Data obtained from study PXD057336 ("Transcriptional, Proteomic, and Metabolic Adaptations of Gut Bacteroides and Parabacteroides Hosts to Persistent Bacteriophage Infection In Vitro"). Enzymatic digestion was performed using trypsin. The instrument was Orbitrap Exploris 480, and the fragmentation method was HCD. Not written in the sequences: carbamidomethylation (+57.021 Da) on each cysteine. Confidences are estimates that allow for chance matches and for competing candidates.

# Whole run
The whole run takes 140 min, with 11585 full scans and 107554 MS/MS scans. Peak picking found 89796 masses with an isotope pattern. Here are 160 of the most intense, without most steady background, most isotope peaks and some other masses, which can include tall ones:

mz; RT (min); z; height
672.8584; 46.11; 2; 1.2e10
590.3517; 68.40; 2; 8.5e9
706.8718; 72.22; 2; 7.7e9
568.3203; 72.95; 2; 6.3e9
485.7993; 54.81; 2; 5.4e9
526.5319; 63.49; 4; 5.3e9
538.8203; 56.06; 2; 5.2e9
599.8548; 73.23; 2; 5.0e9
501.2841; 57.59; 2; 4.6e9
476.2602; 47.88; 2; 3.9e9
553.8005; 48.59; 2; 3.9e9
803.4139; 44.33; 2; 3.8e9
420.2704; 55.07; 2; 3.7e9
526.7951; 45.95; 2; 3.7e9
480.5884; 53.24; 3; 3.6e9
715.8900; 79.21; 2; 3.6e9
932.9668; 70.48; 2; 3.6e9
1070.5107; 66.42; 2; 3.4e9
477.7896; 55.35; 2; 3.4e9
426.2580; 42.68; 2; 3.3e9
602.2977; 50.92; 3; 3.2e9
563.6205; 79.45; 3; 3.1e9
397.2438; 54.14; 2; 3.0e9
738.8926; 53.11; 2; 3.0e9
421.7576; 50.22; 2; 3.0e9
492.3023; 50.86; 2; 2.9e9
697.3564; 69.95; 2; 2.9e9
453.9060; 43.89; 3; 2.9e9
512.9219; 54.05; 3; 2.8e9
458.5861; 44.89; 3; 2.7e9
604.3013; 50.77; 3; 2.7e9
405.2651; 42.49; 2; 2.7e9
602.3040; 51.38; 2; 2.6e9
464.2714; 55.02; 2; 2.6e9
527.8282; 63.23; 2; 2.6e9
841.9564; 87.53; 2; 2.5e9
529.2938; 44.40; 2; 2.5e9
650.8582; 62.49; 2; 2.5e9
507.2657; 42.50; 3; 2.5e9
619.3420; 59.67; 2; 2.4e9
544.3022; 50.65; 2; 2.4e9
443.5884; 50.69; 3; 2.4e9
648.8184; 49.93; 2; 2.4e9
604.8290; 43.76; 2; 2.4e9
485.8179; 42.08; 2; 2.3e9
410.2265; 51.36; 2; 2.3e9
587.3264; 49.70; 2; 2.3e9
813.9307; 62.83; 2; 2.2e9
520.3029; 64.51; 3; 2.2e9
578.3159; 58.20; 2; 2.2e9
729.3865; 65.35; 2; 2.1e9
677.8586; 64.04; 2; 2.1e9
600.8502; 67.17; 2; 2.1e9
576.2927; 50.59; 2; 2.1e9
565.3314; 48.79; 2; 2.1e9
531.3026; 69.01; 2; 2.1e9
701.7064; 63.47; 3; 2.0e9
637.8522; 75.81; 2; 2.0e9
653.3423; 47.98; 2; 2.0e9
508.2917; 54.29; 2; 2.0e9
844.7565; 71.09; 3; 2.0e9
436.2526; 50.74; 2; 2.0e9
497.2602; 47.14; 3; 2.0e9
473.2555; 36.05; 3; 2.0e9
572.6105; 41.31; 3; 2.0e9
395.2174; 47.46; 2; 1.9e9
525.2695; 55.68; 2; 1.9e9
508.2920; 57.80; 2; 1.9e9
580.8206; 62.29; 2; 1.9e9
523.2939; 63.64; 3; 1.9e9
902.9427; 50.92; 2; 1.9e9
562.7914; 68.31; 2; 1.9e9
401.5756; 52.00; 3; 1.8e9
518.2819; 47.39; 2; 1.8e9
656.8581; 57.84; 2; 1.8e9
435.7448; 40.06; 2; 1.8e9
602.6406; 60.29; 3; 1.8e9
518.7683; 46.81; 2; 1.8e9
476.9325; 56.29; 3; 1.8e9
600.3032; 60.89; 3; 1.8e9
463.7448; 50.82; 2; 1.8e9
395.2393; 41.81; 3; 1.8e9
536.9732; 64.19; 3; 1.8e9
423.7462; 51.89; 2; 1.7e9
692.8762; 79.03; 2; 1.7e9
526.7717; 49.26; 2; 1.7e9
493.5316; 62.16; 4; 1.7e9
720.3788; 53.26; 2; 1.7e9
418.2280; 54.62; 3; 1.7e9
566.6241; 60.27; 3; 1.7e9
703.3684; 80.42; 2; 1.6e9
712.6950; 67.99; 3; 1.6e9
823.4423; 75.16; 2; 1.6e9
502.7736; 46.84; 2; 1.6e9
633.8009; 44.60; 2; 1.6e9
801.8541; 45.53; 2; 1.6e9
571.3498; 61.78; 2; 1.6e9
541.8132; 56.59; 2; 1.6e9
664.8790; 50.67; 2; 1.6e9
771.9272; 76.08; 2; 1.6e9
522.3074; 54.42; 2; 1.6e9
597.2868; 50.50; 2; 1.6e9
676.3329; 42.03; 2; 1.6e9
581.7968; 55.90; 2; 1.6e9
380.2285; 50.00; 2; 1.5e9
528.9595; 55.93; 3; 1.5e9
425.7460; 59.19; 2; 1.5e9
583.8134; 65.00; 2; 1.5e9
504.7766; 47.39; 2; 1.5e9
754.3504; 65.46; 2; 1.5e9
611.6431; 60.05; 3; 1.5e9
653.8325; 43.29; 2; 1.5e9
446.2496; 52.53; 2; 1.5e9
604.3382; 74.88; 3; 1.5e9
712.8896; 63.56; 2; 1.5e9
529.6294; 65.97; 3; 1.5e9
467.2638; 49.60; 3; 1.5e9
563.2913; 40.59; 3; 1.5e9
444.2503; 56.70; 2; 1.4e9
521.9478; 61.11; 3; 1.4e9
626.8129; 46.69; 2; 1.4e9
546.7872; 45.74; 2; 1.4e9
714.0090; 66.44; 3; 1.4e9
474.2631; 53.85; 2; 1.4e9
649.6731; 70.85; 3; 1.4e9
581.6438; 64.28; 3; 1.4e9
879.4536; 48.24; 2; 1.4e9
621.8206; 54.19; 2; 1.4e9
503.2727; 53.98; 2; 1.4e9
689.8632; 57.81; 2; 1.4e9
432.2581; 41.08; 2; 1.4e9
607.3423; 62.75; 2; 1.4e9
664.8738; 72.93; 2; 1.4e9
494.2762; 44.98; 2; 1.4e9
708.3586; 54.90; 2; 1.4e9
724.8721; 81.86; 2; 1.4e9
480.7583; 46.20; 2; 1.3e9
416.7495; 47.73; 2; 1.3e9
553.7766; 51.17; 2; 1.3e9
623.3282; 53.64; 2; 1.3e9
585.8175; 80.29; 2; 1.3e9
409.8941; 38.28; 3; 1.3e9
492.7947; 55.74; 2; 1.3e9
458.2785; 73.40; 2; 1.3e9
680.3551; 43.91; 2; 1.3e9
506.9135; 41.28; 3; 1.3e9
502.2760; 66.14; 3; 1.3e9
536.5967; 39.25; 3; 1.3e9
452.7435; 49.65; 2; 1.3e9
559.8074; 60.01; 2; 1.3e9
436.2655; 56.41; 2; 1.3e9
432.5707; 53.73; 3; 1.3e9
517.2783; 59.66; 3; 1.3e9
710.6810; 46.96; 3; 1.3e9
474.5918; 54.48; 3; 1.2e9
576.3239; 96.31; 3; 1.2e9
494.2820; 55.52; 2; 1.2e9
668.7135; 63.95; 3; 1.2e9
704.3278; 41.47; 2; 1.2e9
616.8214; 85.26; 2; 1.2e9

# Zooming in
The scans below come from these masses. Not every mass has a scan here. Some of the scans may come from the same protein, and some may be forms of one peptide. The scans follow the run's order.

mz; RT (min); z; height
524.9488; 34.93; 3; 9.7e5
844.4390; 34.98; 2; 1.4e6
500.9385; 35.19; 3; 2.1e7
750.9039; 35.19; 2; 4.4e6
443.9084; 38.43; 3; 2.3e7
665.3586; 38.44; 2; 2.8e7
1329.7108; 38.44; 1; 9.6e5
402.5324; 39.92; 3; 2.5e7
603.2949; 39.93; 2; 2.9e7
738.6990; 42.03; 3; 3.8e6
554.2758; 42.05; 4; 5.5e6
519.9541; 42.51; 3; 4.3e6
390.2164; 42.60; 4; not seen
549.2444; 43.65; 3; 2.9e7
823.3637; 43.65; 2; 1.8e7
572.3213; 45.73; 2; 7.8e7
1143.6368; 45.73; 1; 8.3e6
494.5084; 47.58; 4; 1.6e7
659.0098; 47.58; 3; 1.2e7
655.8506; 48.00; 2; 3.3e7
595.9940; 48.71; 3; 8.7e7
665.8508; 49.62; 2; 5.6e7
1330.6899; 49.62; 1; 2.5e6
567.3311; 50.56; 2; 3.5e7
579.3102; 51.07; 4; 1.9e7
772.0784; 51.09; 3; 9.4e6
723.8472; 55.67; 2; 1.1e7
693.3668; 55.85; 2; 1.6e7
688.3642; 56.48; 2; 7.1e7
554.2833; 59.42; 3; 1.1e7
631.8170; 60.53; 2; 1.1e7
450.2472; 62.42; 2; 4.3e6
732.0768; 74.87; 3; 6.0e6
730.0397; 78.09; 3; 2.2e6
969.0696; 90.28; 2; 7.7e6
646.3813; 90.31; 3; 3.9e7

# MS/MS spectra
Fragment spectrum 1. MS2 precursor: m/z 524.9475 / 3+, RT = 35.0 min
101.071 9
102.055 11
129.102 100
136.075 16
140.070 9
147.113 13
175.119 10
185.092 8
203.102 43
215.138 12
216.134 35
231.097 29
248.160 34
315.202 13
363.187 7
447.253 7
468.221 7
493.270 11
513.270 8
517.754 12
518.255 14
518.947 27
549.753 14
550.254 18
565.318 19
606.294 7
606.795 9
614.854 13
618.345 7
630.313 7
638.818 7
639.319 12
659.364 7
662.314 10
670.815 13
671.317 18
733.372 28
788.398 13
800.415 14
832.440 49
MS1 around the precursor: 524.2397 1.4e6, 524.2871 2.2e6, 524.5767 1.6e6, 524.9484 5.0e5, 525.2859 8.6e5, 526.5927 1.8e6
Assignments: immonium Q at 101.071, a1 at 102.055, y1 at 175.119, prec-18^3 at 518.947, y10^2 at 565.318, y11^2 at 614.854
Proposed peptide: ESQVAKAEAEKNIR
Conf.: tentative, 60%
Source protein: Flotillin family protein (DW712_13210, A0A414L938, Bacteroides intestinalis), if the peptide is right
Probably mixed in: SKVDAAIDTK/2 at m/z 524.29, with y1 at 147.113, b2 at 216.134, y2 at 248.160, b3 at 315.202, y3 at 363.187, y6 at 618.345, y7 at 733.372, b8 at 800.415, y8 at 832.440

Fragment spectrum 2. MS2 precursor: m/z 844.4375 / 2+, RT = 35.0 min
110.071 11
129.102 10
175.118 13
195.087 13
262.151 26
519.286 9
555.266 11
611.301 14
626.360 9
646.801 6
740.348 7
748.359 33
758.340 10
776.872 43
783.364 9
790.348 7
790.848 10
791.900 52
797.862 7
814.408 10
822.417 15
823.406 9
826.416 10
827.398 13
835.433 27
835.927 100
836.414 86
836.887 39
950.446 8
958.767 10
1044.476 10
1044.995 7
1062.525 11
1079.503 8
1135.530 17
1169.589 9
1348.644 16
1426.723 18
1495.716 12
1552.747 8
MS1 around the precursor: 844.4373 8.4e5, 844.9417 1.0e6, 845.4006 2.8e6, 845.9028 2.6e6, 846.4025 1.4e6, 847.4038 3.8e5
Assignments: y1 at 175.118, y2 at 262.151, y4 at 519.286, b5 at 626.360, prec-18^2 at 835.433, prec-17^2 at 835.927, b10 at 1169.589, b12 at 1426.723
Proposed peptide: NIRIEQANTEKESR
Conf.: good, 90%
Source protein: Flotillin family protein (DW712_13210, A0A414L938, Bacteroides intestinalis)
Probably mixed in: HGFGGVGQTTHGQHNR/2 at m/z 845.40, with b2 at 195.087, b6 at 555.266, y5 at 611.301, b8 at 740.348, y6 at 748.359, y8 at 950.446, b11 at 1079.503, y10 at 1135.530, y13 at 1348.644, y14 at 1495.716

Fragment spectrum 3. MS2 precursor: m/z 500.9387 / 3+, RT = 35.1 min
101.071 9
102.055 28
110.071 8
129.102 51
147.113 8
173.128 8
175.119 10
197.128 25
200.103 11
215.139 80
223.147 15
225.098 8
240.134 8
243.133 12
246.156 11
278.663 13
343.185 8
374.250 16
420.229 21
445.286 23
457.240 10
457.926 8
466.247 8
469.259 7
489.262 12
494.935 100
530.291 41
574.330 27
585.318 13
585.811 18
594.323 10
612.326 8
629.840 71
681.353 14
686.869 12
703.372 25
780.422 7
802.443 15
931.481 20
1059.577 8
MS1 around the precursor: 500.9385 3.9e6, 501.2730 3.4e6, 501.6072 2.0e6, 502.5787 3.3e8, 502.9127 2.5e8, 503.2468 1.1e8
Assignments: immonium Q at 101.071, a1 at 102.055, y1 at 175.119, int(AQ) at 200.103, a2 at 215.139, y4^2 at 223.147, b2 at 243.133, y2 at 246.156, y5-18^2 at 278.663, y6-18^2 at 343.185, y3 at 374.250, y11^3 at 420.229, y4 at 445.286, y8-18^2 at 457.240, y12^3 at 457.926, y8^2 at 466.247, prec-18^3 at 494.935, y9^2 at 530.291, y5 at 574.330, y10-18^2 at 585.318, y10-17^2 at 585.811, y10^2 at 594.323, y11^2 at 629.840, b6-18 at 681.353, y6 at 703.372, b7-18 at 780.422, y7 at 802.443, y8 at 931.481, y9 at 1059.577
Proposed peptide: EIAQKEVEEAKAR
Conf.: firm, 99%
Source protein: Flotillin family protein (DW712_13210, A0A414L938, Bacteroides intestinalis)

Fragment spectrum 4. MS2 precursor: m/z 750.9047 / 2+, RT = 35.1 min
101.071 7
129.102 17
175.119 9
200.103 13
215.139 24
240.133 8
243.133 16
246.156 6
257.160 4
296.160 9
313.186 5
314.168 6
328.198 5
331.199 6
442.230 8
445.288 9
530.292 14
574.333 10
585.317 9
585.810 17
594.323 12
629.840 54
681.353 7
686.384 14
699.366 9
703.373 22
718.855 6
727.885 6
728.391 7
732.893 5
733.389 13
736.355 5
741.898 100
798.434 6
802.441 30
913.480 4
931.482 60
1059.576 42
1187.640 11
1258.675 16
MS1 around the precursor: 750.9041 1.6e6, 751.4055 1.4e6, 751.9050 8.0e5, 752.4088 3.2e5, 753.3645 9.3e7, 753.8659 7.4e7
The same neutral mass as scan 3, in a different charge state and at about the same time. Recurring here: scan 3's y5, y6, y7, y8, y9, y9^2, y10^2 and y11^2.
Assignments: immonium Q at 101.071, y1 at 175.119, int(AQ) at 200.103, a2 at 215.139, b2 at 243.133, y2 at 246.156, int(QK) at 257.160, b3-18 at 296.160, int(IAQ) at 313.186, b3 at 314.168, int(AQK) at 328.198, b4 at 442.230, y4 at 445.288, y9^2 at 530.292, y5 at 574.333, y10-18^2 at 585.317, y10-17^2 at 585.810, y10^2 at 594.323, y11^2 at 629.840, b6-18 at 681.353, y12^2 at 686.384, b6 at 699.366, y6 at 703.373, prec-18^2 at 741.898, b7 at 798.434, y7 at 802.441, y8-18 at 913.480, y8 at 931.482, y9 at 1059.576, y10 at 1187.640, y11 at 1258.675
Proposed peptide: EIAQKEVEEAKAR
Conf.: firm, 99%
Source protein: Flotillin family protein (DW712_13210, A0A414L938, Bacteroides intestinalis)

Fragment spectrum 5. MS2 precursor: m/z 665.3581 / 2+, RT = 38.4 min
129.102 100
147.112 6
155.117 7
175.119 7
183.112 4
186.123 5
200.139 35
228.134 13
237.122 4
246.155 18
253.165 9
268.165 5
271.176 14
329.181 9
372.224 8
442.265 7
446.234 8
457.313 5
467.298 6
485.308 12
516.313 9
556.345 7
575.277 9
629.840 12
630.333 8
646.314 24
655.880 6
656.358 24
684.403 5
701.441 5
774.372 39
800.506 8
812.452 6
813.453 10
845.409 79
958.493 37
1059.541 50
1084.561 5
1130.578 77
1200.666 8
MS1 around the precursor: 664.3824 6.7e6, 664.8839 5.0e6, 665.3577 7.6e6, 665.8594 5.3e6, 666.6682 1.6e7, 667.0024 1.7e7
Assignments: y1 at 175.119, b2-17 at 183.112, b2 at 200.139, y2 at 246.155, b3-18 at 253.165, b3 at 271.176, b4 at 372.224, y4 at 446.234, a5 at 457.313, b5-18 at 467.298, b5 at 485.308, b6 at 556.345, y5 at 575.277, y12^2 at 629.840, y6 at 646.314, prec-18^2 at 656.358, b7 at 684.403, y7 at 774.372, y8 at 845.409, y9 at 958.493, y10 at 1059.541, b11 at 1084.561, y11 at 1130.578
Proposed peptide: AKATLAQAEAEAR
Conf.: firm, 99%
Source protein: Flotillin family protein (DW712_13210, A0A414L938, Bacteroides intestinalis)

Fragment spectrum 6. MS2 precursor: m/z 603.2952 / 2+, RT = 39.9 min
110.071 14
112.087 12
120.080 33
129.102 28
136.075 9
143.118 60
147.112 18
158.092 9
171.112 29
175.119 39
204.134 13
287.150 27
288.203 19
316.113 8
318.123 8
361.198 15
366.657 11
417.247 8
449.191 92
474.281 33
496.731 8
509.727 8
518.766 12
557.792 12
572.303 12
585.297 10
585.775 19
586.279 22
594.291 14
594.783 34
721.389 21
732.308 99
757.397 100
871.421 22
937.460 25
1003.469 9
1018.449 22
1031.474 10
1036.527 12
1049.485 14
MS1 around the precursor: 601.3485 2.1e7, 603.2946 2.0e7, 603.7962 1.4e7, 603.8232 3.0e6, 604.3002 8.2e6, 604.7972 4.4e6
Assignments: immonium R-17 at 112.087, immonium F at 120.080, a2 at 143.118, y1-17 at 158.092, b2 at 171.112, y1 at 175.119, y2-17 at 318.123, y6^2 at 366.657, y3 at 449.191, b4 at 474.281, y8-17^2 at 509.727, prec-18^2 at 594.291, prec-17^2 at 594.783, y6 at 732.308, b7 at 757.397, a9 at 1003.469, y8-17 at 1018.449, b9 at 1031.474
Proposed peptide: GIFRPADNCR
Conf.: good, 90%
Source protein: IgA Peptidase M64 (BILFYP9_00497, A0A6N2R914, Bacteroides intestinalis)

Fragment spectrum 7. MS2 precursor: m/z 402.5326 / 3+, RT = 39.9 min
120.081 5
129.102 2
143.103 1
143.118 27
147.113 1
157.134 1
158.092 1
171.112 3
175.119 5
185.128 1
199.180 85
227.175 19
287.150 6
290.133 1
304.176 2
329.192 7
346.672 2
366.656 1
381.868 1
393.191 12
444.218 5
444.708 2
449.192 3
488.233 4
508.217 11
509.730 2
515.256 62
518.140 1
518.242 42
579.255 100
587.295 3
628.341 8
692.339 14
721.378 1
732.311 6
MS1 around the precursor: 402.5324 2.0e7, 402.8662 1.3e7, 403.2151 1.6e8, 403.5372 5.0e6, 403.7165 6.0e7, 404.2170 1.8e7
Same neutral mass as scan 6, at another charge and at about the same time. Recurring here: that scan's b2, y1, y3, y6 and y6^2.
Assignments: immonium F at 120.081, a2 at 143.118, y1-17 at 158.092, b2 at 171.112, y1 at 175.119, y6^2 at 366.656, y7^2 at 444.708, y3 at 449.192, y8-17^2 at 509.730, y8^2 at 518.242, y6 at 732.311
Proposed peptide: GIFRPADNCR
Conf.: firm, 99%
Source protein: IgA Peptidase M64 (BILFYP9_00497, A0A6N2R914, Bacteroides intestinalis)
Probably mixed in: LIADAM[+15.9949]R/2 at m/z 403.22, with b2 at 227.175, y3 at 393.191, y4 at 508.217, y5 at 579.255, y6 at 692.339

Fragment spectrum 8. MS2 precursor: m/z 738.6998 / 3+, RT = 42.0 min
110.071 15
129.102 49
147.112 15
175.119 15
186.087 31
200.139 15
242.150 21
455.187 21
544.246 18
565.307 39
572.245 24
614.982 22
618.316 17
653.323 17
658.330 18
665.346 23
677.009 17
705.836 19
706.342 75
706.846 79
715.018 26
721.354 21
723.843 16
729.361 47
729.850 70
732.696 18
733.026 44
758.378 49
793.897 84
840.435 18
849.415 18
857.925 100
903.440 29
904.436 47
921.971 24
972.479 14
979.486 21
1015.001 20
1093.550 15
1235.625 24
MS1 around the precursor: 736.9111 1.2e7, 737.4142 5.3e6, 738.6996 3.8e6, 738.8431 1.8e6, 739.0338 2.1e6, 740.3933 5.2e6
Assignments: y1 at 175.119, b2 at 186.087, int(AAV) at 242.150, y11^2 at 565.307, y19^3 at 653.323, y13^2 at 665.346, y20^3 at 677.009, y21^3 at 715.018, y14-17^2 at 721.354, prec-18^3 at 732.696, prec-17^3 at 733.026, y15^2 at 758.378, y16^2 at 793.897, y17-17^2 at 849.415, y17^2 at 857.925, y18^2 at 921.971, y19^2 at 979.486, y20^2 at 1015.001
Proposed peptide: ANADKQAGEAEARSEAAVQAAR
Conf.: good, 90%
Source protein: Flotillin family protein (DW712_13210, A0A414L938, Bacteroides intestinalis)

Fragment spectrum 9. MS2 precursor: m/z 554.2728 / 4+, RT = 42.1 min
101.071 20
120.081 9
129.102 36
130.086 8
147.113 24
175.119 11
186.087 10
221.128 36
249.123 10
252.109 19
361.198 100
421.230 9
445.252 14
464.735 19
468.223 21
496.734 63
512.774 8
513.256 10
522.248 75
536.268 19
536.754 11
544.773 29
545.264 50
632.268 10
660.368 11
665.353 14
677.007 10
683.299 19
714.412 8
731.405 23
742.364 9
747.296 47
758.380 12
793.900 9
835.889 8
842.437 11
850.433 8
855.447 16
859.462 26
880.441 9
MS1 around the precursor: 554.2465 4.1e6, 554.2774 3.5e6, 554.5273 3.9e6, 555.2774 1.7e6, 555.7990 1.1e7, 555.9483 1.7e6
The same neutral mass as scan 8, in a different charge state and at about the same time. The peaks in common include that scan's b2, y1, y13^2, y15^2, y16^2 and y20^3.
Assignments: immonium Q at 101.071, y1 at 175.119, b2 at 186.087, y4 at 445.252, y13^2 at 665.353, y20^3 at 677.007, y15^2 at 758.380, y16^2 at 793.900, b17^2 at 835.889
Proposed peptide: ANADKQAGEAEARSEAAVQAAR
Conf.: good, 90%
Source protein: Flotillin family protein (DW712_13210, A0A414L938, Bacteroides intestinalis)

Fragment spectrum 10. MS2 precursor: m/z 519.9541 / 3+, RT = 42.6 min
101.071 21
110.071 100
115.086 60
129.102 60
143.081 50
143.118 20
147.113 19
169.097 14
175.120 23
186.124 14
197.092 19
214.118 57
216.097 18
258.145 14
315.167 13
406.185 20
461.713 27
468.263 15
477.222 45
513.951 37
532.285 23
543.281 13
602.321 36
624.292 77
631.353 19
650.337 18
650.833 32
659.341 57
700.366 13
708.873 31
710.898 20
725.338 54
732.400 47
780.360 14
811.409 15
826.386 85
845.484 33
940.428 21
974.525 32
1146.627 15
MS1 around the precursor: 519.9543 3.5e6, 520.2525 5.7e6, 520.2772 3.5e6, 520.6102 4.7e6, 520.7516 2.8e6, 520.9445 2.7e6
Assignments: immonium Q at 101.071, immonium H at 110.071, y1-18 at 129.102, y1 at 147.113, y2-17 at 258.145, prec-18^3 at 513.951, y10-17^2 at 602.321, y12^2 at 710.898, b10 at 1146.627
Proposed peptide: HTVRPDDVLIHQK
Conf.: good, 90%
Source protein: IgA Peptidase M64 (BILFYP9_00497, A0A6N2R914, Bacteroides intestinalis)
Probably mixed in: VNTTFAACR/2 at m/z 520.25, with y1 at 175.120, b2 at 214.118, b3 at 315.167, y3 at 406.185, y4 at 477.222, y5 at 624.292, y6 at 725.338, y7 at 826.386, y8 at 940.428

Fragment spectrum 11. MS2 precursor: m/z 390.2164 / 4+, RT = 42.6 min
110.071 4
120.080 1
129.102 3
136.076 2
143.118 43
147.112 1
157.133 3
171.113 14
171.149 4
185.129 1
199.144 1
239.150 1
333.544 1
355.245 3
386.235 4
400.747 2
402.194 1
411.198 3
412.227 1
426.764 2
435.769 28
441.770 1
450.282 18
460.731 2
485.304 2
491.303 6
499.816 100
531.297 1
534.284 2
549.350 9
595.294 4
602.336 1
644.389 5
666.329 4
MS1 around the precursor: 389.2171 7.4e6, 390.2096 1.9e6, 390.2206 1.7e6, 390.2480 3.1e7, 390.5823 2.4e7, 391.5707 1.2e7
Assignments: immonium H at 110.071, y1-18 at 129.102, y1 at 147.112, b7-18^2 at 402.194, b7^2 at 411.198, y3 at 412.227, b8^2 at 460.731, y10-17^2 at 602.336
Proposed peptide: HTVRPDDVLIHQK
Conf.: good, 90%
Source protein: IgA Peptidase M64 (BILFYP9_00497, A0A6N2R914, Bacteroides intestinalis)

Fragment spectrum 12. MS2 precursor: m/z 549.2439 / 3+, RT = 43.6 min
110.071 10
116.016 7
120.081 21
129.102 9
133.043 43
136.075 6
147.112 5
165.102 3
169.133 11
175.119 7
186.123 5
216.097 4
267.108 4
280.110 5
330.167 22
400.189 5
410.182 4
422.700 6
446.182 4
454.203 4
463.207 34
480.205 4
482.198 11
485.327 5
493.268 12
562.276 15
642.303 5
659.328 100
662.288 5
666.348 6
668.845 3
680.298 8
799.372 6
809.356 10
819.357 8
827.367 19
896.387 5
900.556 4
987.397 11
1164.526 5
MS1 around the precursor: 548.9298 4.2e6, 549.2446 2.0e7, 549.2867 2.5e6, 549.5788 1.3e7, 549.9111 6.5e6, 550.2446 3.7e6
Assignments: immonium H at 110.071, immonium F at 120.081, immonium C(cam) at 133.043, y1 at 175.119, b2 at 216.097, int(EH) at 267.108, y5^2 at 330.167, y6^2 at 410.182, y3-17 at 446.182, a4 at 454.203, y3 at 463.207, b4 at 482.198, y4 at 562.276, y5-17 at 642.303, y5 at 659.328, b6-18 at 662.288, b6 at 680.298, a7 at 799.372, b7-18 at 809.356, y6 at 819.357, b7 at 827.367, b8 at 987.397, y9 at 1164.526
Proposed peptide: TNEHPTFCPVCQR
Conf.: firm, 99%
Source protein: IgA Peptidase M64 (BILFYP9_00497, A0A6N2R914, Bacteroides intestinalis)

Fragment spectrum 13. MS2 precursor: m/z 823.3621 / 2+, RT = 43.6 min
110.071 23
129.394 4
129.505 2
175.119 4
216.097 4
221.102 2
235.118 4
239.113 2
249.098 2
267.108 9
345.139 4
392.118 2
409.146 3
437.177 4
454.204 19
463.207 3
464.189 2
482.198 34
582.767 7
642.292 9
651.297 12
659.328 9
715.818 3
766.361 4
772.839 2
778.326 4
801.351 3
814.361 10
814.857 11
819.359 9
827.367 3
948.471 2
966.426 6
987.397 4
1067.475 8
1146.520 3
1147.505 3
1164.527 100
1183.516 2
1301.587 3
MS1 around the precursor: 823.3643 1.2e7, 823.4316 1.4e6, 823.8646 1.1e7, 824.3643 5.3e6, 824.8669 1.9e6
The same neutral mass as scan 12, at another charge and at about the same time. Recurring here: that scan's b4, b7, b8, y1, y3, y5, y6 and y9.
Assignments: immonium H at 110.071, y1 at 175.119, b2 at 216.097, int(HP) at 235.118, int(EH-28) at 239.113, int(EH-18) at 249.098, int(EH) at 267.108, b3 at 345.139, a4 at 454.204, y3 at 463.207, b4-18 at 464.189, b4 at 482.198, y9^2 at 582.767, y10^2 at 651.297, y5 at 659.328, y11^2 at 715.818, y12^2 at 772.839, prec-18^2 at 814.361, prec-17^2 at 814.857, y6 at 819.359, b7 at 827.367, y7 at 966.426, b8 at 987.397, y8 at 1067.475, y9-18 at 1146.520, y9-17 at 1147.505, y9 at 1164.527, b10 at 1183.516, y10 at 1301.587
Proposed peptide: TNEHPTFCPVCQR
Conf.: firm, 99%
Source protein: IgA Peptidase M64 (BILFYP9_00497, A0A6N2R914, Bacteroides intestinalis)

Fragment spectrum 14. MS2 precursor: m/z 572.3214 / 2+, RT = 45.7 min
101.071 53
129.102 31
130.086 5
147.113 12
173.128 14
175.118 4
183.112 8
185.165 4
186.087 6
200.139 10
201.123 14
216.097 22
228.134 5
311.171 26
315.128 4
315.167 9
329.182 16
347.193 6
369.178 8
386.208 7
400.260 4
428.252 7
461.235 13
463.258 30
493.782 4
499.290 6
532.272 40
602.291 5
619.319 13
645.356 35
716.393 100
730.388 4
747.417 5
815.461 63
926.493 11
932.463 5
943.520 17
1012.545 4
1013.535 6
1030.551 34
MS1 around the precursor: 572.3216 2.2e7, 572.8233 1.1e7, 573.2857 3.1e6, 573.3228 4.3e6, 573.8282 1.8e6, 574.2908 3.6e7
Assignments: immonium Q at 101.071, y1-18 at 129.102, y1-17 at 130.086, y1 at 147.113, a2 at 173.128, b2-18 at 183.112, int(AN) at 186.087, int(QV-28) at 200.139, b2 at 201.123, int(SQ) at 216.097, int(QV) at 228.134, b3-18 at 311.171, int(NAE) at 315.128, int(SQV) at 315.167, b3 at 329.182, y3 at 347.193, b4 at 428.252, y4 at 461.235, y9-18^2 at 463.258, b5 at 499.290, y5 at 532.272, y6 at 645.356, y7 at 716.393, y8 at 815.461, y9-17 at 926.493, y9 at 943.520, y10-18 at 1012.545, y10 at 1030.551
Proposed peptide: ISQVAIANAEK
Conf.: firm, 99%
Source protein: Flotillin family protein (DW712_13210, A0A414L938, Bacteroides intestinalis)

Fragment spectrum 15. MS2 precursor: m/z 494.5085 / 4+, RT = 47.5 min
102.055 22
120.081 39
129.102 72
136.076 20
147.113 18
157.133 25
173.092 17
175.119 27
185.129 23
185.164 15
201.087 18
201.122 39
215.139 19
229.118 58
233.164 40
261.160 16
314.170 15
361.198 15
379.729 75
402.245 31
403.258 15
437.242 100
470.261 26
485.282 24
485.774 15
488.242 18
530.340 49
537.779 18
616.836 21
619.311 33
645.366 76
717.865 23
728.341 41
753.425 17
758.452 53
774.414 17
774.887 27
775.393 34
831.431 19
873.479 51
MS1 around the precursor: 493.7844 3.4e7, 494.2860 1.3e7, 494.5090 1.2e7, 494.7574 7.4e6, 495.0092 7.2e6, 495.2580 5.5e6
Assignments: immonium E at 102.055, y1-18 at 129.102, y1 at 147.113, a2 at 157.133, b2 at 185.129, b3 at 314.170, y11^2 at 616.836, y13^2 at 717.865, y14^2 at 774.887, y14^2 M+1 at 775.393, y15^2 at 831.431
Proposed peptide: IAELNSDMEIKQAEAGKK
Conf.: good, 90%
Source protein: Flotillin family protein (DW712_13210, A0A414L938, Bacteroides intestinalis)
Probably mixed in: IDLDKLNR/2 at m/z 493.79, with y1 at 175.119, b2 at 229.118, y3 at 402.245, y4 at 530.340, y5 at 645.366, y6 at 758.452, y7 at 873.479

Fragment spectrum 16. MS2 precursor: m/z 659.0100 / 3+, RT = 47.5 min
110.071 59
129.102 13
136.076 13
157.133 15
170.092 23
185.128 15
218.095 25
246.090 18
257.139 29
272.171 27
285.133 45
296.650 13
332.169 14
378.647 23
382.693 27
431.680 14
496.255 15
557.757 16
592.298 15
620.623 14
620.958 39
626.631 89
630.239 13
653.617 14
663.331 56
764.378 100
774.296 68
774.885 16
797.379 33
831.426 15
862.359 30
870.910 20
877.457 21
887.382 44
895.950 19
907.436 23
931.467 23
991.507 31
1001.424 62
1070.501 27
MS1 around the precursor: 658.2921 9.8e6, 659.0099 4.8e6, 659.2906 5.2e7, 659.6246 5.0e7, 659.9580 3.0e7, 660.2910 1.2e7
Same neutral mass as scan 15, at another charge and at about the same time. The peaks in common include scan 15's b2, y14^2 and y15^2.
Assignments: y1-18 at 129.102, a2 at 157.133, b2 at 185.128, y14^2 at 774.885, y15^2 at 831.426, y16^2 at 895.950, y17^2 at 931.467
Proposed peptide: IAELNSDMEIKQAEAGKK
Conf.: tentative, 60%
Source protein: Flotillin family protein (DW712_13210, A0A414L938, Bacteroides intestinalis), if the peptide is right

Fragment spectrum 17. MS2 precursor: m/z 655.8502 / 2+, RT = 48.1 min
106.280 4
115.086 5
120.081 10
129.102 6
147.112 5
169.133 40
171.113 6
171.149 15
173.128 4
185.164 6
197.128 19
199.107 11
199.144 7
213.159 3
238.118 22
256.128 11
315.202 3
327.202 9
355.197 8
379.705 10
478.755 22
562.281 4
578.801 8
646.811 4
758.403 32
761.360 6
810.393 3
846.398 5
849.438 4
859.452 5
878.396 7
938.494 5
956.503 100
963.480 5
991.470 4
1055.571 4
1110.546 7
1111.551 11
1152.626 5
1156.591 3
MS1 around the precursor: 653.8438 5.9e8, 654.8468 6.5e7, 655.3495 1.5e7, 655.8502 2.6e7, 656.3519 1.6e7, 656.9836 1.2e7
Assignments: y1-18 at 129.102, y1 at 147.112, int(PV-28) at 169.133, int(TP-28) at 171.113, int(PV) at 197.128, int(TP) at 199.107, b3-18 at 238.118, b3 at 256.128, a4 at 327.202, b4 at 355.197, y7^2 at 379.705, y9^2 at 478.755, y5 at 562.281, y7 at 758.403, y8 at 859.452, y9-18 at 938.494, y9 at 956.503, y10 at 1055.571, y11 at 1152.626
Proposed peptide: GTPVPTPVSEQAK
Conf.: firm, 99%
Source protein: IgA Peptidase M64 (BILFYP9_00497, A0A6N2R914, Bacteroides intestinalis)

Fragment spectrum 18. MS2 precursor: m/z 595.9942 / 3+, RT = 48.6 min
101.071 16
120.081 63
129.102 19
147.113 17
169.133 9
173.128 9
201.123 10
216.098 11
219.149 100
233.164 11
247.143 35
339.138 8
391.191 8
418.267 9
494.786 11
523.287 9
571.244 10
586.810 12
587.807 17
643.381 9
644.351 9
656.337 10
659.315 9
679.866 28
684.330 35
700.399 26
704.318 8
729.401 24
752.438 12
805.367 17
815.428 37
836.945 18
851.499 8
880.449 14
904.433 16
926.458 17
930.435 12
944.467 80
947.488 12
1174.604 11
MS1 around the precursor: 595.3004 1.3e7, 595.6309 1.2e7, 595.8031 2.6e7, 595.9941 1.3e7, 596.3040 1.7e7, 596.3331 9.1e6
Against scan 14, this peptide measures about 642.33 Da heavier. Shared peaks include that scan's b2 and y1. Shifted by that mass: scan 14's y5 to 1174.604 (y11 here).
Assignments: immonium Q at 101.071, y1-18 at 129.102, y1 at 147.113, a2 at 173.128, b2 at 201.123, y11^2 at 587.807, y12^2 at 644.351, y13^2 at 679.866, y14^2 at 729.401, y16^2 at 836.945, y11 at 1174.604
Proposed peptide: ISQVAIANAEKESQVAK
Conf.: good, 90%
Source protein: Flotillin family protein (DW712_13210, A0A414L938, Bacteroides intestinalis)
Probably mixed in: RPDDSLPVVTNEQGEK/3 at m/z 595.30, with b5 at 571.244, b6 at 684.330, y6 at 704.318, y7 at 805.367, b8 at 880.449, y8 at 904.433

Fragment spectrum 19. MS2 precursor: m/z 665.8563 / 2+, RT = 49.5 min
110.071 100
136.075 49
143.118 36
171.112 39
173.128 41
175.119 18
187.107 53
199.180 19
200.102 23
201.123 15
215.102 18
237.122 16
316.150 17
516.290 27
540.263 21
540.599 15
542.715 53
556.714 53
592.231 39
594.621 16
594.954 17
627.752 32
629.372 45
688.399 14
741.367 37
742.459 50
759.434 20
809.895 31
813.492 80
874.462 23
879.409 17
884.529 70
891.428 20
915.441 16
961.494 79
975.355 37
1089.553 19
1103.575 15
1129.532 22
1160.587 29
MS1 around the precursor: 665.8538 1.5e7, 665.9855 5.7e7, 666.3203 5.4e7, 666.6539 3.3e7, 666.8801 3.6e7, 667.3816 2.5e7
Assignments: a2 at 143.118, b2 at 171.112, y1 at 175.119, y6 at 688.399, y7 at 759.434, y8 at 874.462, y9 at 961.494, y10 at 1089.553, y11 at 1160.587
Proposed peptide: AVAQSDAELAVTR
Conf.: good, 90%
Source protein: Flotillin family protein (DW712_13210, A0A414L938, Bacteroides intestinalis)

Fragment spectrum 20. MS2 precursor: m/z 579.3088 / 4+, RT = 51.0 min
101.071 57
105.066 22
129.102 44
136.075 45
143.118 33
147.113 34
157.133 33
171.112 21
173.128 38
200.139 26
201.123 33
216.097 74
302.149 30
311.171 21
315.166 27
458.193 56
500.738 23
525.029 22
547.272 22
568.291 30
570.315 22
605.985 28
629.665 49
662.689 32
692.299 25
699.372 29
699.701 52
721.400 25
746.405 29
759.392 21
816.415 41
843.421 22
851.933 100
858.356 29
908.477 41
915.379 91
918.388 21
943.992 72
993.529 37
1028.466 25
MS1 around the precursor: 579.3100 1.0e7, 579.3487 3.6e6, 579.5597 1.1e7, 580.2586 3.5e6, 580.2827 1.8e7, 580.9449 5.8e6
Against scan 18, this peptide measures about 528.25 Da heavier. Shared peaks include that scan's b2 and y1. Shifted by that mass, divided by the ion's charge: scan 18's y11^2 to 851.933 (y16^2 here), y12^2 to 908.477 (y17^2 here), y13^2 to 943.992 (y18^2 here), y14^2 to 993.529 (y19^2 here).
Assignments: immonium Q at 101.071, y1-18 at 129.102, int(VA-28) at 143.118, y1 at 147.113, int(VA) at 171.112, a2 at 173.128, int(AK) at 200.139, b2 at 201.123, int(SQ) at 216.097, b3-18 at 311.171, int(SQV) at 315.166, y5 at 547.272, y16^3 at 568.291, y17^3 at 605.985, y18^3 at 629.665, y19^3 at 662.689, y7 at 746.405, y14^2 at 759.392, y15^2 at 816.415, y16-17^2 at 843.421, y16^2 at 851.933, y17^2 at 908.477, y18^2 at 943.992, y19^2 at 993.529
Proposed peptide: ISQVAIANAEKESQVAKAEAEK
Conf.: good, 90%
Source protein: Flotillin family protein (DW712_13210, A0A414L938, Bacteroides intestinalis)

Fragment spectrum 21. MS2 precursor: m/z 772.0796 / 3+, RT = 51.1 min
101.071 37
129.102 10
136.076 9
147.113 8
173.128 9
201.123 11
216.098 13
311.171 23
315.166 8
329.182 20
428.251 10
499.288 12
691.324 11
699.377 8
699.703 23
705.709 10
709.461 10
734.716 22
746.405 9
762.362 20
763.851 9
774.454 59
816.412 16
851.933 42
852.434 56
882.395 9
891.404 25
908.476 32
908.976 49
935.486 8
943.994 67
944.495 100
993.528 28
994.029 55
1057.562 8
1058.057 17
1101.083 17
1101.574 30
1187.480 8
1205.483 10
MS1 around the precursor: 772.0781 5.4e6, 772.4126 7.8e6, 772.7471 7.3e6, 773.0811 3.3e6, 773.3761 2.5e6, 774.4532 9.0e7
The same neutral mass as scan 20, in a different charge state and at about the same time. The peaks in common include scan 20's b2, y1, y7, y15^2, y16^2, y17^2, y18^2 and y19^2.
Assignments: immonium Q at 101.071, y1-18 at 129.102, y1 at 147.113, a2 at 173.128, b2 at 201.123, b3-18 at 311.171, int(SQV) at 315.166, b3 at 329.182, b4 at 428.251, b5 at 499.288, y7 at 746.405, y15^2 at 816.412, y16^2 at 851.933, y16^2 M+1 at 852.434, y17^2 at 908.476, y17^2 M+1 at 908.976, y18-17^2 at 935.486, y18^2 at 943.994, y18^2 M+1 at 944.495, y19^2 at 993.528, y19^2 M+1 at 994.029, y20^2 at 1057.562, y20^2 M+1 at 1058.057, y21^2 at 1101.083
Proposed peptide: ISQVAIANAEKESQVAKAEAEK
Conf.: good, 90%
Source protein: Flotillin family protein (DW712_13210, A0A414L938, Bacteroides intestinalis)

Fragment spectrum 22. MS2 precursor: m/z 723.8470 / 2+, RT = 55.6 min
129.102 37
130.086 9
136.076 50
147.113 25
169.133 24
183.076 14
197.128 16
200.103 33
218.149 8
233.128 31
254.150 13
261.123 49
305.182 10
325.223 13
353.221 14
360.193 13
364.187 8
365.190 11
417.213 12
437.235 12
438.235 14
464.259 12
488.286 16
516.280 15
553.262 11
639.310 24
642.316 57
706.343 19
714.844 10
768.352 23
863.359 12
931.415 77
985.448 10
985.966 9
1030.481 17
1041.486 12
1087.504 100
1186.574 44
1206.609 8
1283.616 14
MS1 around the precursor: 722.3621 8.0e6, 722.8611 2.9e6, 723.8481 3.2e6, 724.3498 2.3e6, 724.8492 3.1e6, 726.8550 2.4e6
Assignments: y1-18 at 129.102, y1-17 at 130.086, immonium Y at 136.076, y1 at 147.113, int(PV-28) at 169.133, int(PV) at 197.128, y2 at 218.149, a2 at 233.128, int(PVG) at 254.150, b2 at 261.123, y3 at 305.182, b3 at 360.193, b4 at 417.213, a5 at 488.286, b5 at 516.280, y7 at 639.310, y13^2 at 642.316, prec-18^2 at 714.844, y8 at 768.352, y9 at 931.415, y10 at 1030.481, y11 at 1087.504, y12 at 1186.574, y13 at 1283.616
Proposed peptide: YPVGVYEGGGYSAK
Conf.: firm, 99%
Source protein: IgA Peptidase M64 (BILFYP9_00497, A0A6N2R914, Bacteroides intestinalis)

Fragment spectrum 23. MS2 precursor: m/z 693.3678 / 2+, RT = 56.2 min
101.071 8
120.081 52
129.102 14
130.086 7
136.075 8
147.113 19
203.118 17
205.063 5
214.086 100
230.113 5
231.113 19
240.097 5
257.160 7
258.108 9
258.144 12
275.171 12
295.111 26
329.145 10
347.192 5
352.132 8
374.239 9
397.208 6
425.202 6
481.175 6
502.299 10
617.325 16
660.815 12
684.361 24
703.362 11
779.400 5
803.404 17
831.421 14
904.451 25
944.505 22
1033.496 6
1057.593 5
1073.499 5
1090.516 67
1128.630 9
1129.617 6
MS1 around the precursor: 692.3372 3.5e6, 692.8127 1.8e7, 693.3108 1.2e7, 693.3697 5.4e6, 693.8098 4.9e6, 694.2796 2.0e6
Assignments: a1 at 101.071, y1-18 at 129.102, y1-17 at 130.086, y1 at 147.113, a2 at 230.113, b2-18 at 240.097, b2 at 258.108, y2-18 at 258.144, b3 at 329.145, y3 at 347.192, b4-17 at 425.202, prec-18^2 at 684.361, y7 at 703.362, y8 at 831.421, y9 at 944.505, y10 at 1057.593, y11 at 1128.630
Proposed peptide: QEAILQADAVAEK
Conf.: firm, 99%
Source protein: Flotillin family protein (DW712_13210, A0A414L938, Bacteroides intestinalis)
Probably mixed in: FM[+15.9949]GETWDQVQK/2 at m/z 692.81, with y2 at 275.171, b2 at 295.111, b3 at 352.132, y3 at 374.239, b4 at 481.175, y4 at 502.299, y5 at 617.325, y6 at 803.404, y7 at 904.451, y8 at 1033.496, y9 at 1090.516

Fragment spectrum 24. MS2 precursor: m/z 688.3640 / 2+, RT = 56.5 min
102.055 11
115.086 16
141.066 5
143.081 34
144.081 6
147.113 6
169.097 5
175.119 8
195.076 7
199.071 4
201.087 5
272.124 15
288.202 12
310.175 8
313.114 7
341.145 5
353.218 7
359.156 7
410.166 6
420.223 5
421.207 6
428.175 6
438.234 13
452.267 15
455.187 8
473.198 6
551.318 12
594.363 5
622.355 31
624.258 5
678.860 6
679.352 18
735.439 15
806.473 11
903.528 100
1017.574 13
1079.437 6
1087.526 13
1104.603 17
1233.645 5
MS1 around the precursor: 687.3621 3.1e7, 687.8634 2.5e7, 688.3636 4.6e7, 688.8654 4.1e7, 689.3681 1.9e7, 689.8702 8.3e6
Assignments: immonium E at 102.055, a2 at 115.086, b2 at 143.081, y1 at 147.113, int(PA) at 169.097, int(AE) at 201.087, b3 at 272.124, y2 at 310.175, b4-18 at 341.145, int(PAIA) at 353.218, b4 at 359.156, y3-18 at 420.223, y3-17 at 421.207, int(ESNP) at 428.175, y3 at 438.234, y8^2 at 452.267, b5-18 at 455.187, b5 at 473.198, y4 at 551.318, int(PAIAIQ) at 594.363, y5 at 622.355, b7-17 at 624.258, prec-18^2 at 679.352, y6 at 735.439, y7 at 806.473, y8 at 903.528, y9 at 1017.574, y10 at 1104.603, y11 at 1233.645
Proposed peptide: AAESNPAIAIQYK
Conf.: firm, 99%
Source protein: Flotillin family protein (DW712_13210, A0A414L938, Bacteroides intestinalis)

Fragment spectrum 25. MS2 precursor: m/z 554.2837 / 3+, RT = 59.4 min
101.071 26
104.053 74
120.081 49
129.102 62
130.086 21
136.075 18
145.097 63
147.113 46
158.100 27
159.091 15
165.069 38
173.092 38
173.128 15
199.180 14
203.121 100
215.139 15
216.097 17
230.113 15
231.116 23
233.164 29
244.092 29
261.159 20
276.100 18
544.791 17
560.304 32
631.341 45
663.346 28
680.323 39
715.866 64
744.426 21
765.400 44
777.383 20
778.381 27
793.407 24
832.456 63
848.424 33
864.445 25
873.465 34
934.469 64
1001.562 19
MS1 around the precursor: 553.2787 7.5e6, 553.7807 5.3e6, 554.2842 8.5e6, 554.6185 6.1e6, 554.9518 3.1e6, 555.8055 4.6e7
Assignments: immonium Q at 101.071, immonium M at 104.053, y1-18 at 129.102, y1-17 at 130.086, y1 at 147.113, immonium W at 159.091, a2 at 203.121, b2 at 231.116, y5 at 560.304, y6 at 631.341, y12^2 at 715.866, y7 at 744.426, y13^2 at 765.400, y8 at 873.465, y9 at 1001.562
Proposed peptide: MVDQWKEIAGEQVK
Conf.: firm, 99%
Source protein: Flotillin family protein (DW712_13210, A0A414L938, Bacteroides intestinalis)

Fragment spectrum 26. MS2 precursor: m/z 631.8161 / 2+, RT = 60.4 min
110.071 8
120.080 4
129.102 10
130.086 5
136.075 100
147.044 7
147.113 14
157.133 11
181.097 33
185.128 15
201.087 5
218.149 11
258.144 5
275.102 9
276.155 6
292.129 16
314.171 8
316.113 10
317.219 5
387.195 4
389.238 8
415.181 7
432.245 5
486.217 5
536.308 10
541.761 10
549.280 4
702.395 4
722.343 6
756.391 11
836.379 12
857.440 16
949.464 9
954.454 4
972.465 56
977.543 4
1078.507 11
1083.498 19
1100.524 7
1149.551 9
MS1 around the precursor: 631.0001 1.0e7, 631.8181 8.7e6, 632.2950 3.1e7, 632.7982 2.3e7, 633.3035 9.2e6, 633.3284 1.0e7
Against scan 15, this peptide measures about 712.39 Da lighter. Shared peaks include that scan's b2, b3 and y1.
Assignments: y1-18 at 129.102, y1-17 at 130.086, y1 at 147.113, a2 at 157.133, b2 at 185.128, b3 at 314.171, y3 at 389.238, y6 at 722.343, y7 at 836.379, y8 at 949.464, y9 at 1078.507, y10 at 1149.551
Proposed peptide: IAELNSDMEIK
Conf.: good, 90%
Competing matches: IAELNSDMIEK (speculative, 5%)
The peaks leave doubt about the order of one residue pair.
Source protein: Flotillin family protein (DW712_13210, A0A414L938, Bacteroides intestinalis)
Probably mixed in: YQDTGYFLEK/2 at m/z 632.29, with y2 at 276.155, b2 at 292.129, y4 at 536.308, y6 at 756.391, y7 at 857.440, y8 at 972.465, y9 at 1100.524

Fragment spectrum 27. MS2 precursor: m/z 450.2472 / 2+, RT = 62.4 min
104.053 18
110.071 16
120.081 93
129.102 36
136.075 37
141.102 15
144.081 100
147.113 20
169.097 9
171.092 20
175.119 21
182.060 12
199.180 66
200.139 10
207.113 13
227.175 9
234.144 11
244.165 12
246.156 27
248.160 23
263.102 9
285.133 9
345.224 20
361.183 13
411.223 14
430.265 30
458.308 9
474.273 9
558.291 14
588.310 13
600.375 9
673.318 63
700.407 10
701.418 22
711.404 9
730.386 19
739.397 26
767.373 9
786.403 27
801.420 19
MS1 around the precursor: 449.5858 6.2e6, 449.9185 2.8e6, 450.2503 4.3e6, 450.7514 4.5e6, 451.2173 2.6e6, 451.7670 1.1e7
Assignments: immonium F at 120.081, y1-18 at 129.102, immonium Y at 136.075, y1 at 147.113, a2 at 199.180, b2 at 227.175, y2 at 248.160, y3 at 411.223, y4 at 558.291, y5 at 673.318, y6 at 786.403
Proposed peptide: LIDFYTK
Conf.: firm, 99%
Source protein: IgA Peptidase M64 (BILFYP9_00497, A0A6N2R914, Bacteroides intestinalis)

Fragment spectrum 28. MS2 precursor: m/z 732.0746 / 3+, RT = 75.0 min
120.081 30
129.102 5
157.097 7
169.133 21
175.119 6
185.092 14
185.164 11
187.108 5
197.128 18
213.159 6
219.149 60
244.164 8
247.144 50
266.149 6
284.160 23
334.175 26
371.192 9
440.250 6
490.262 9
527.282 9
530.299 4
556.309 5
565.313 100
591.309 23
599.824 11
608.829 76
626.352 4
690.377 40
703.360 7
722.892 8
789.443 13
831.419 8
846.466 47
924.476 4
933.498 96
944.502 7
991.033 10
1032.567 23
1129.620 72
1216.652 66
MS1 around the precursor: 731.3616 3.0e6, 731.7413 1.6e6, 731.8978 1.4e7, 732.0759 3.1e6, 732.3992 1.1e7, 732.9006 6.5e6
Assignments: y1-18 at 129.102, a2 at 185.164, b2 at 213.159, y7 at 703.360, y8 at 831.419, y18-18^2 at 933.498, y9 at 944.502, y19^2 at 991.033
Proposed peptide: IVPAEVAKQEAILQADAVAEK picked at isotope +1
Conf.: tentative, 60%
Source protein: Flotillin family protein (DW712_13210, A0A414L938, Bacteroides intestinalis), if the peptide is right

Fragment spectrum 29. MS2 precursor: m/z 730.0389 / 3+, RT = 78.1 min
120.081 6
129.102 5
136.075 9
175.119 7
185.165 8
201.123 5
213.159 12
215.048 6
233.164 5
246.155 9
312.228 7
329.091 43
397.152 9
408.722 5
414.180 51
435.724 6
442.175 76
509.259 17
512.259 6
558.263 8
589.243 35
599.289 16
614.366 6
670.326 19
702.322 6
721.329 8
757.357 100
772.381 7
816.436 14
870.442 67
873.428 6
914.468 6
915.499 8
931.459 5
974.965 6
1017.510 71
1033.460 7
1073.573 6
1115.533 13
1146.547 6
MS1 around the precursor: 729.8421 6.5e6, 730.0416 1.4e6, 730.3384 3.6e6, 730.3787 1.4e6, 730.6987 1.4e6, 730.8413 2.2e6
Assignments: immonium F at 120.081, y1 at 175.119, b7^2 at 408.722, y6 at 614.366, b7 at 816.436, b8 at 915.499, b10 at 1073.573, y11 at 1115.533
Proposed peptide: DRFNIVAVASPSDDSGVSVPR
Conf.: good, 90%
Source protein: IgA Peptidase M64 (BILFYP9_00497, A0A6N2R914, Bacteroides intestinalis)
Probably mixed in: VLVLCTPDAEAAAK/2 at m/z 729.39, with b2 at 213.159, b3 at 312.228, y8 at 772.381, y9 at 873.428, y10 at 1033.460, y11 at 1146.547

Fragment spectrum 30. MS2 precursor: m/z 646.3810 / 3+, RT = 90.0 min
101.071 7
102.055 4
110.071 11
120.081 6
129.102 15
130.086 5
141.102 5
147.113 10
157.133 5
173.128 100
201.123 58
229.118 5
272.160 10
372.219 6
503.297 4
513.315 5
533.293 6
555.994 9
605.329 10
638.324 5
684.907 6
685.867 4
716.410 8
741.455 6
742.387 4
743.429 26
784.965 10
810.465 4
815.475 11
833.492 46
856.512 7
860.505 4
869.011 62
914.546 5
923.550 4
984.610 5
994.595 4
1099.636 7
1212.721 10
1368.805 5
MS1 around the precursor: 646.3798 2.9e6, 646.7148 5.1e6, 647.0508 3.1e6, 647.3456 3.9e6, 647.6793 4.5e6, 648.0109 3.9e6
Assignments: immonium E at 102.055, y1-18 at 129.102, y1-17 at 130.086, y1 at 147.113, a2 at 173.128, b2 at 201.123, b3 at 272.160, y7^2 at 372.219, y5 at 533.293, y16^3 at 555.994, y13^2 at 684.907, y14^2 at 741.455, y7 at 743.429, y15^2 at 784.965, y16^2 at 833.492, y8 at 856.512, y17^2 at 869.011, y9 at 984.610, y10 at 1099.636, y11 at 1212.721, y13 at 1368.805
Proposed peptide: TVAPSLGVLDKLPIGETVK
Conf.: firm, 99%
Source protein: Flotillin family protein (DW712_13210, A0A414L938, Bacteroides intestinalis)
Probably mixed in: VELQNAANGEVVNVGWIK/3 at m/z 647.34, with b2 at 229.118, y4 at 503.297, y6 at 716.410, y7 at 815.475, y8 at 914.546

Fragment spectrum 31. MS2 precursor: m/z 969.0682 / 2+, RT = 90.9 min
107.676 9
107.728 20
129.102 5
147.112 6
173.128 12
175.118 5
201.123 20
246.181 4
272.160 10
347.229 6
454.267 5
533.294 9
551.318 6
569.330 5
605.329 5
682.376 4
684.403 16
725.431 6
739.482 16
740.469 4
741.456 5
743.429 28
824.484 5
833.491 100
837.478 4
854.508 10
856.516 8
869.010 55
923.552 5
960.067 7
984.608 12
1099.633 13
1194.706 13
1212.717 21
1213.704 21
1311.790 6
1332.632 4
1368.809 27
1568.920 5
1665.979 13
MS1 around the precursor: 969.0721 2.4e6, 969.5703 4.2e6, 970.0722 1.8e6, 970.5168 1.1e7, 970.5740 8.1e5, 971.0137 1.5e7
Same neutral mass as scan 30, in a different charge state. Recurring here: scan 30's y8, y9, y10, y11, y13, y14^2, y16^2 and y17^2.
Assignments: y1-18 at 129.102, y1 at 147.112, a2 at 173.128, b2 at 201.123, y2 at 246.181, b3 at 272.160, y3 at 347.229, int(DKLP) at 454.267, y5 at 533.294, b6-18 at 551.318, b6 at 569.330, y14^2 at 741.456, y7 at 743.429, y16-18^2 at 824.484, y16^2 at 833.491, b17-18^2 at 837.478, y8 at 856.516, y17^2 at 869.010, prec-18^2 at 960.067, y9 at 984.608, y10 at 1099.633, b12 at 1194.706, y11 at 1212.717, y12 at 1311.790, y13 at 1368.809, y15 at 1568.920, y16 at 1665.979
Proposed peptide: TVAPSLGVLDKLPIGETVK
Conf.: firm, 99%
Source protein: Flotillin family protein (DW712_13210, A0A414L938, Bacteroides intestinalis)

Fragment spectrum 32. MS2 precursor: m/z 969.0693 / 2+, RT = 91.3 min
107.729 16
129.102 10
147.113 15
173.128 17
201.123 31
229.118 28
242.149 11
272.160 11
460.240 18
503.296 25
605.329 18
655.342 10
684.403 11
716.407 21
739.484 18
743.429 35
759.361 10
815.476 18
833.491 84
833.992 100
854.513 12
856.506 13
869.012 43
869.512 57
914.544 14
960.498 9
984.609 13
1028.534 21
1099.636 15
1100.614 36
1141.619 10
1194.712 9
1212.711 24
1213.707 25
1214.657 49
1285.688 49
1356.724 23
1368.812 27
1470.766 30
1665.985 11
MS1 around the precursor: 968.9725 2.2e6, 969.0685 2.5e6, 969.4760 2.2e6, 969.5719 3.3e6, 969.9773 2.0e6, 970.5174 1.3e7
The same precursor as scan 31 and at about the same time. The peaks in common include scan 31's y8, y9, y10, y11, y13, y16, y16^2 and y17^2.
Assignments: y1-18 at 129.102, y1 at 147.113, a2 at 173.128, b2 at 201.123, b3 at 272.160, y7 at 743.429, y16^2 at 833.491, y16^2 M+1 at 833.992, y8 at 856.506, y17^2 at 869.012, y17^2 M+1 at 869.512, y9 at 984.609, y10 at 1099.636, b12 at 1194.712, y11 at 1212.711, y11 M+1 at 1213.707, y13 at 1368.812, y16 at 1665.985
Proposed peptide: TVAPSLGVLDKLPIGETVK
Conf.: firm, 99%
Source protein: Flotillin family protein (DW712_13210, A0A414L938, Bacteroides intestinalis)
Probably mixed in: NSFDGFQLGLVNANPDTK/2 at m/z 968.97, with y4 at 460.240, y7 at 759.361, y10 at 1028.534, y11 at 1141.619

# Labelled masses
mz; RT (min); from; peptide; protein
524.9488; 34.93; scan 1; ESQVAKAEAEKNIR (uncertain); Flotillin family protein (A0A414L938), if the peptide is right
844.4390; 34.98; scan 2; NIRIEQANTEKESR; Flotillin family protein (A0A414L938)
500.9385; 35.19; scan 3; EIAQKEVEEAKAR; Flotillin family protein (A0A414L938)
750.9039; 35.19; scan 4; EIAQKEVEEAKAR; Flotillin family protein (A0A414L938)
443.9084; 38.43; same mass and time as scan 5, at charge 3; AKATLAQAEAEAR; Flotillin family protein (A0A414L938)
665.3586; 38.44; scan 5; AKATLAQAEAEAR; Flotillin family protein (A0A414L938)
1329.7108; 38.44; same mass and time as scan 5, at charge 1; AKATLAQAEAEAR; Flotillin family protein (A0A414L938)
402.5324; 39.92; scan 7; GIFRPADNCR; IgA Peptidase M64 (A0A6N2R914)
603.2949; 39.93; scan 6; GIFRPADNCR; IgA Peptidase M64 (A0A6N2R914)
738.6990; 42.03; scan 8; ANADKQAGEAEARSEAAVQAAR; Flotillin family protein (A0A414L938)
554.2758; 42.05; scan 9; ANADKQAGEAEARSEAAVQAAR; Flotillin family protein (A0A414L938)
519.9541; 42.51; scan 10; HTVRPDDVLIHQK; IgA Peptidase M64 (A0A6N2R914)
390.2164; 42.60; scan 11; HTVRPDDVLIHQK; IgA Peptidase M64 (A0A6N2R914)
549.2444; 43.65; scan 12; TNEHPTFCPVCQR; IgA Peptidase M64 (A0A6N2R914)
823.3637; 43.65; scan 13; TNEHPTFCPVCQR; IgA Peptidase M64 (A0A6N2R914)
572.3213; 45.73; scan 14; ISQVAIANAEK; Flotillin family protein (A0A414L938)
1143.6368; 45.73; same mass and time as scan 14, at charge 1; ISQVAIANAEK; Flotillin family protein (A0A414L938)
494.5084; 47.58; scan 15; IAELNSDMEIKQAEAGKK; Flotillin family protein (A0A414L938)
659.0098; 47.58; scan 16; IAELNSDMEIKQAEAGKK (uncertain); Flotillin family protein (A0A414L938), if the peptide is right
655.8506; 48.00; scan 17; GTPVPTPVSEQAK; IgA Peptidase M64 (A0A6N2R914)
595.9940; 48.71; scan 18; ISQVAIANAEKESQVAK; Flotillin family protein (A0A414L938)
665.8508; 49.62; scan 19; AVAQSDAELAVTR; Flotillin family protein (A0A414L938)
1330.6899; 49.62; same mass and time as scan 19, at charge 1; AVAQSDAELAVTR; Flotillin family protein (A0A414L938)
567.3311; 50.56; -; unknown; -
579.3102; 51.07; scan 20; ISQVAIANAEKESQVAKAEAEK; Flotillin family protein (A0A414L938)
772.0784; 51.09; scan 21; ISQVAIANAEKESQVAKAEAEK; Flotillin family protein (A0A414L938)
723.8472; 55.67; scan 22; YPVGVYEGGGYSAK; IgA Peptidase M64 (A0A6N2R914)
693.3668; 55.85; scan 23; QEAILQADAVAEK; Flotillin family protein (A0A414L938)
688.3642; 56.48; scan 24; AAESNPAIAIQYK; Flotillin family protein (A0A414L938)
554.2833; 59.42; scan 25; MVDQWKEIAGEQVK; Flotillin family protein (A0A414L938)
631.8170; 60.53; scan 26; IAELNSDMEIK; Flotillin family protein (A0A414L938)
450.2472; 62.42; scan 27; LIDFYTK; IgA Peptidase M64 (A0A6N2R914)
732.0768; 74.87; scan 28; IVPAEVAKQEAILQADAVAEK picked at isotope +1 (uncertain); Flotillin family protein (A0A414L938), if the peptide is right
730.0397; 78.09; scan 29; DRFNIVAVASPSDDSGVSVPR; IgA Peptidase M64 (A0A6N2R914)
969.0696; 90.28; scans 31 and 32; TVAPSLGVLDKLPIGETVK; Flotillin family protein (A0A414L938)
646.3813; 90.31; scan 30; TVAPSLGVLDKLPIGETVK; Flotillin family protein (A0A414L938)

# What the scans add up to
- Scans 2, 3, 4, 5, 8, 9, 14, 15, 18, 19, 20, 21, 23, 24, 25, 26, 30, 31 and 32: 14 peptides of Flotillin family protein (DW712_13210, A0A414L938, Bacteroides intestinalis). These scans cover residues 259-312, 323-370, 389-401, 410-422, 452-478 and 508-526 of its 552 residues. Scans 1, 16 and 28 may belong here too.
- Scans 6, 7, 10, 11, 12, 13, 17, 22, 27 and 29: 7 peptides of IgA Peptidase M64 (BILFYP9_00497, A0A6N2R914, Bacteroides intestinalis). These scans cover residues 143-155, 215-235, 363-399, 402-414 and 419-425 of its 425 residues.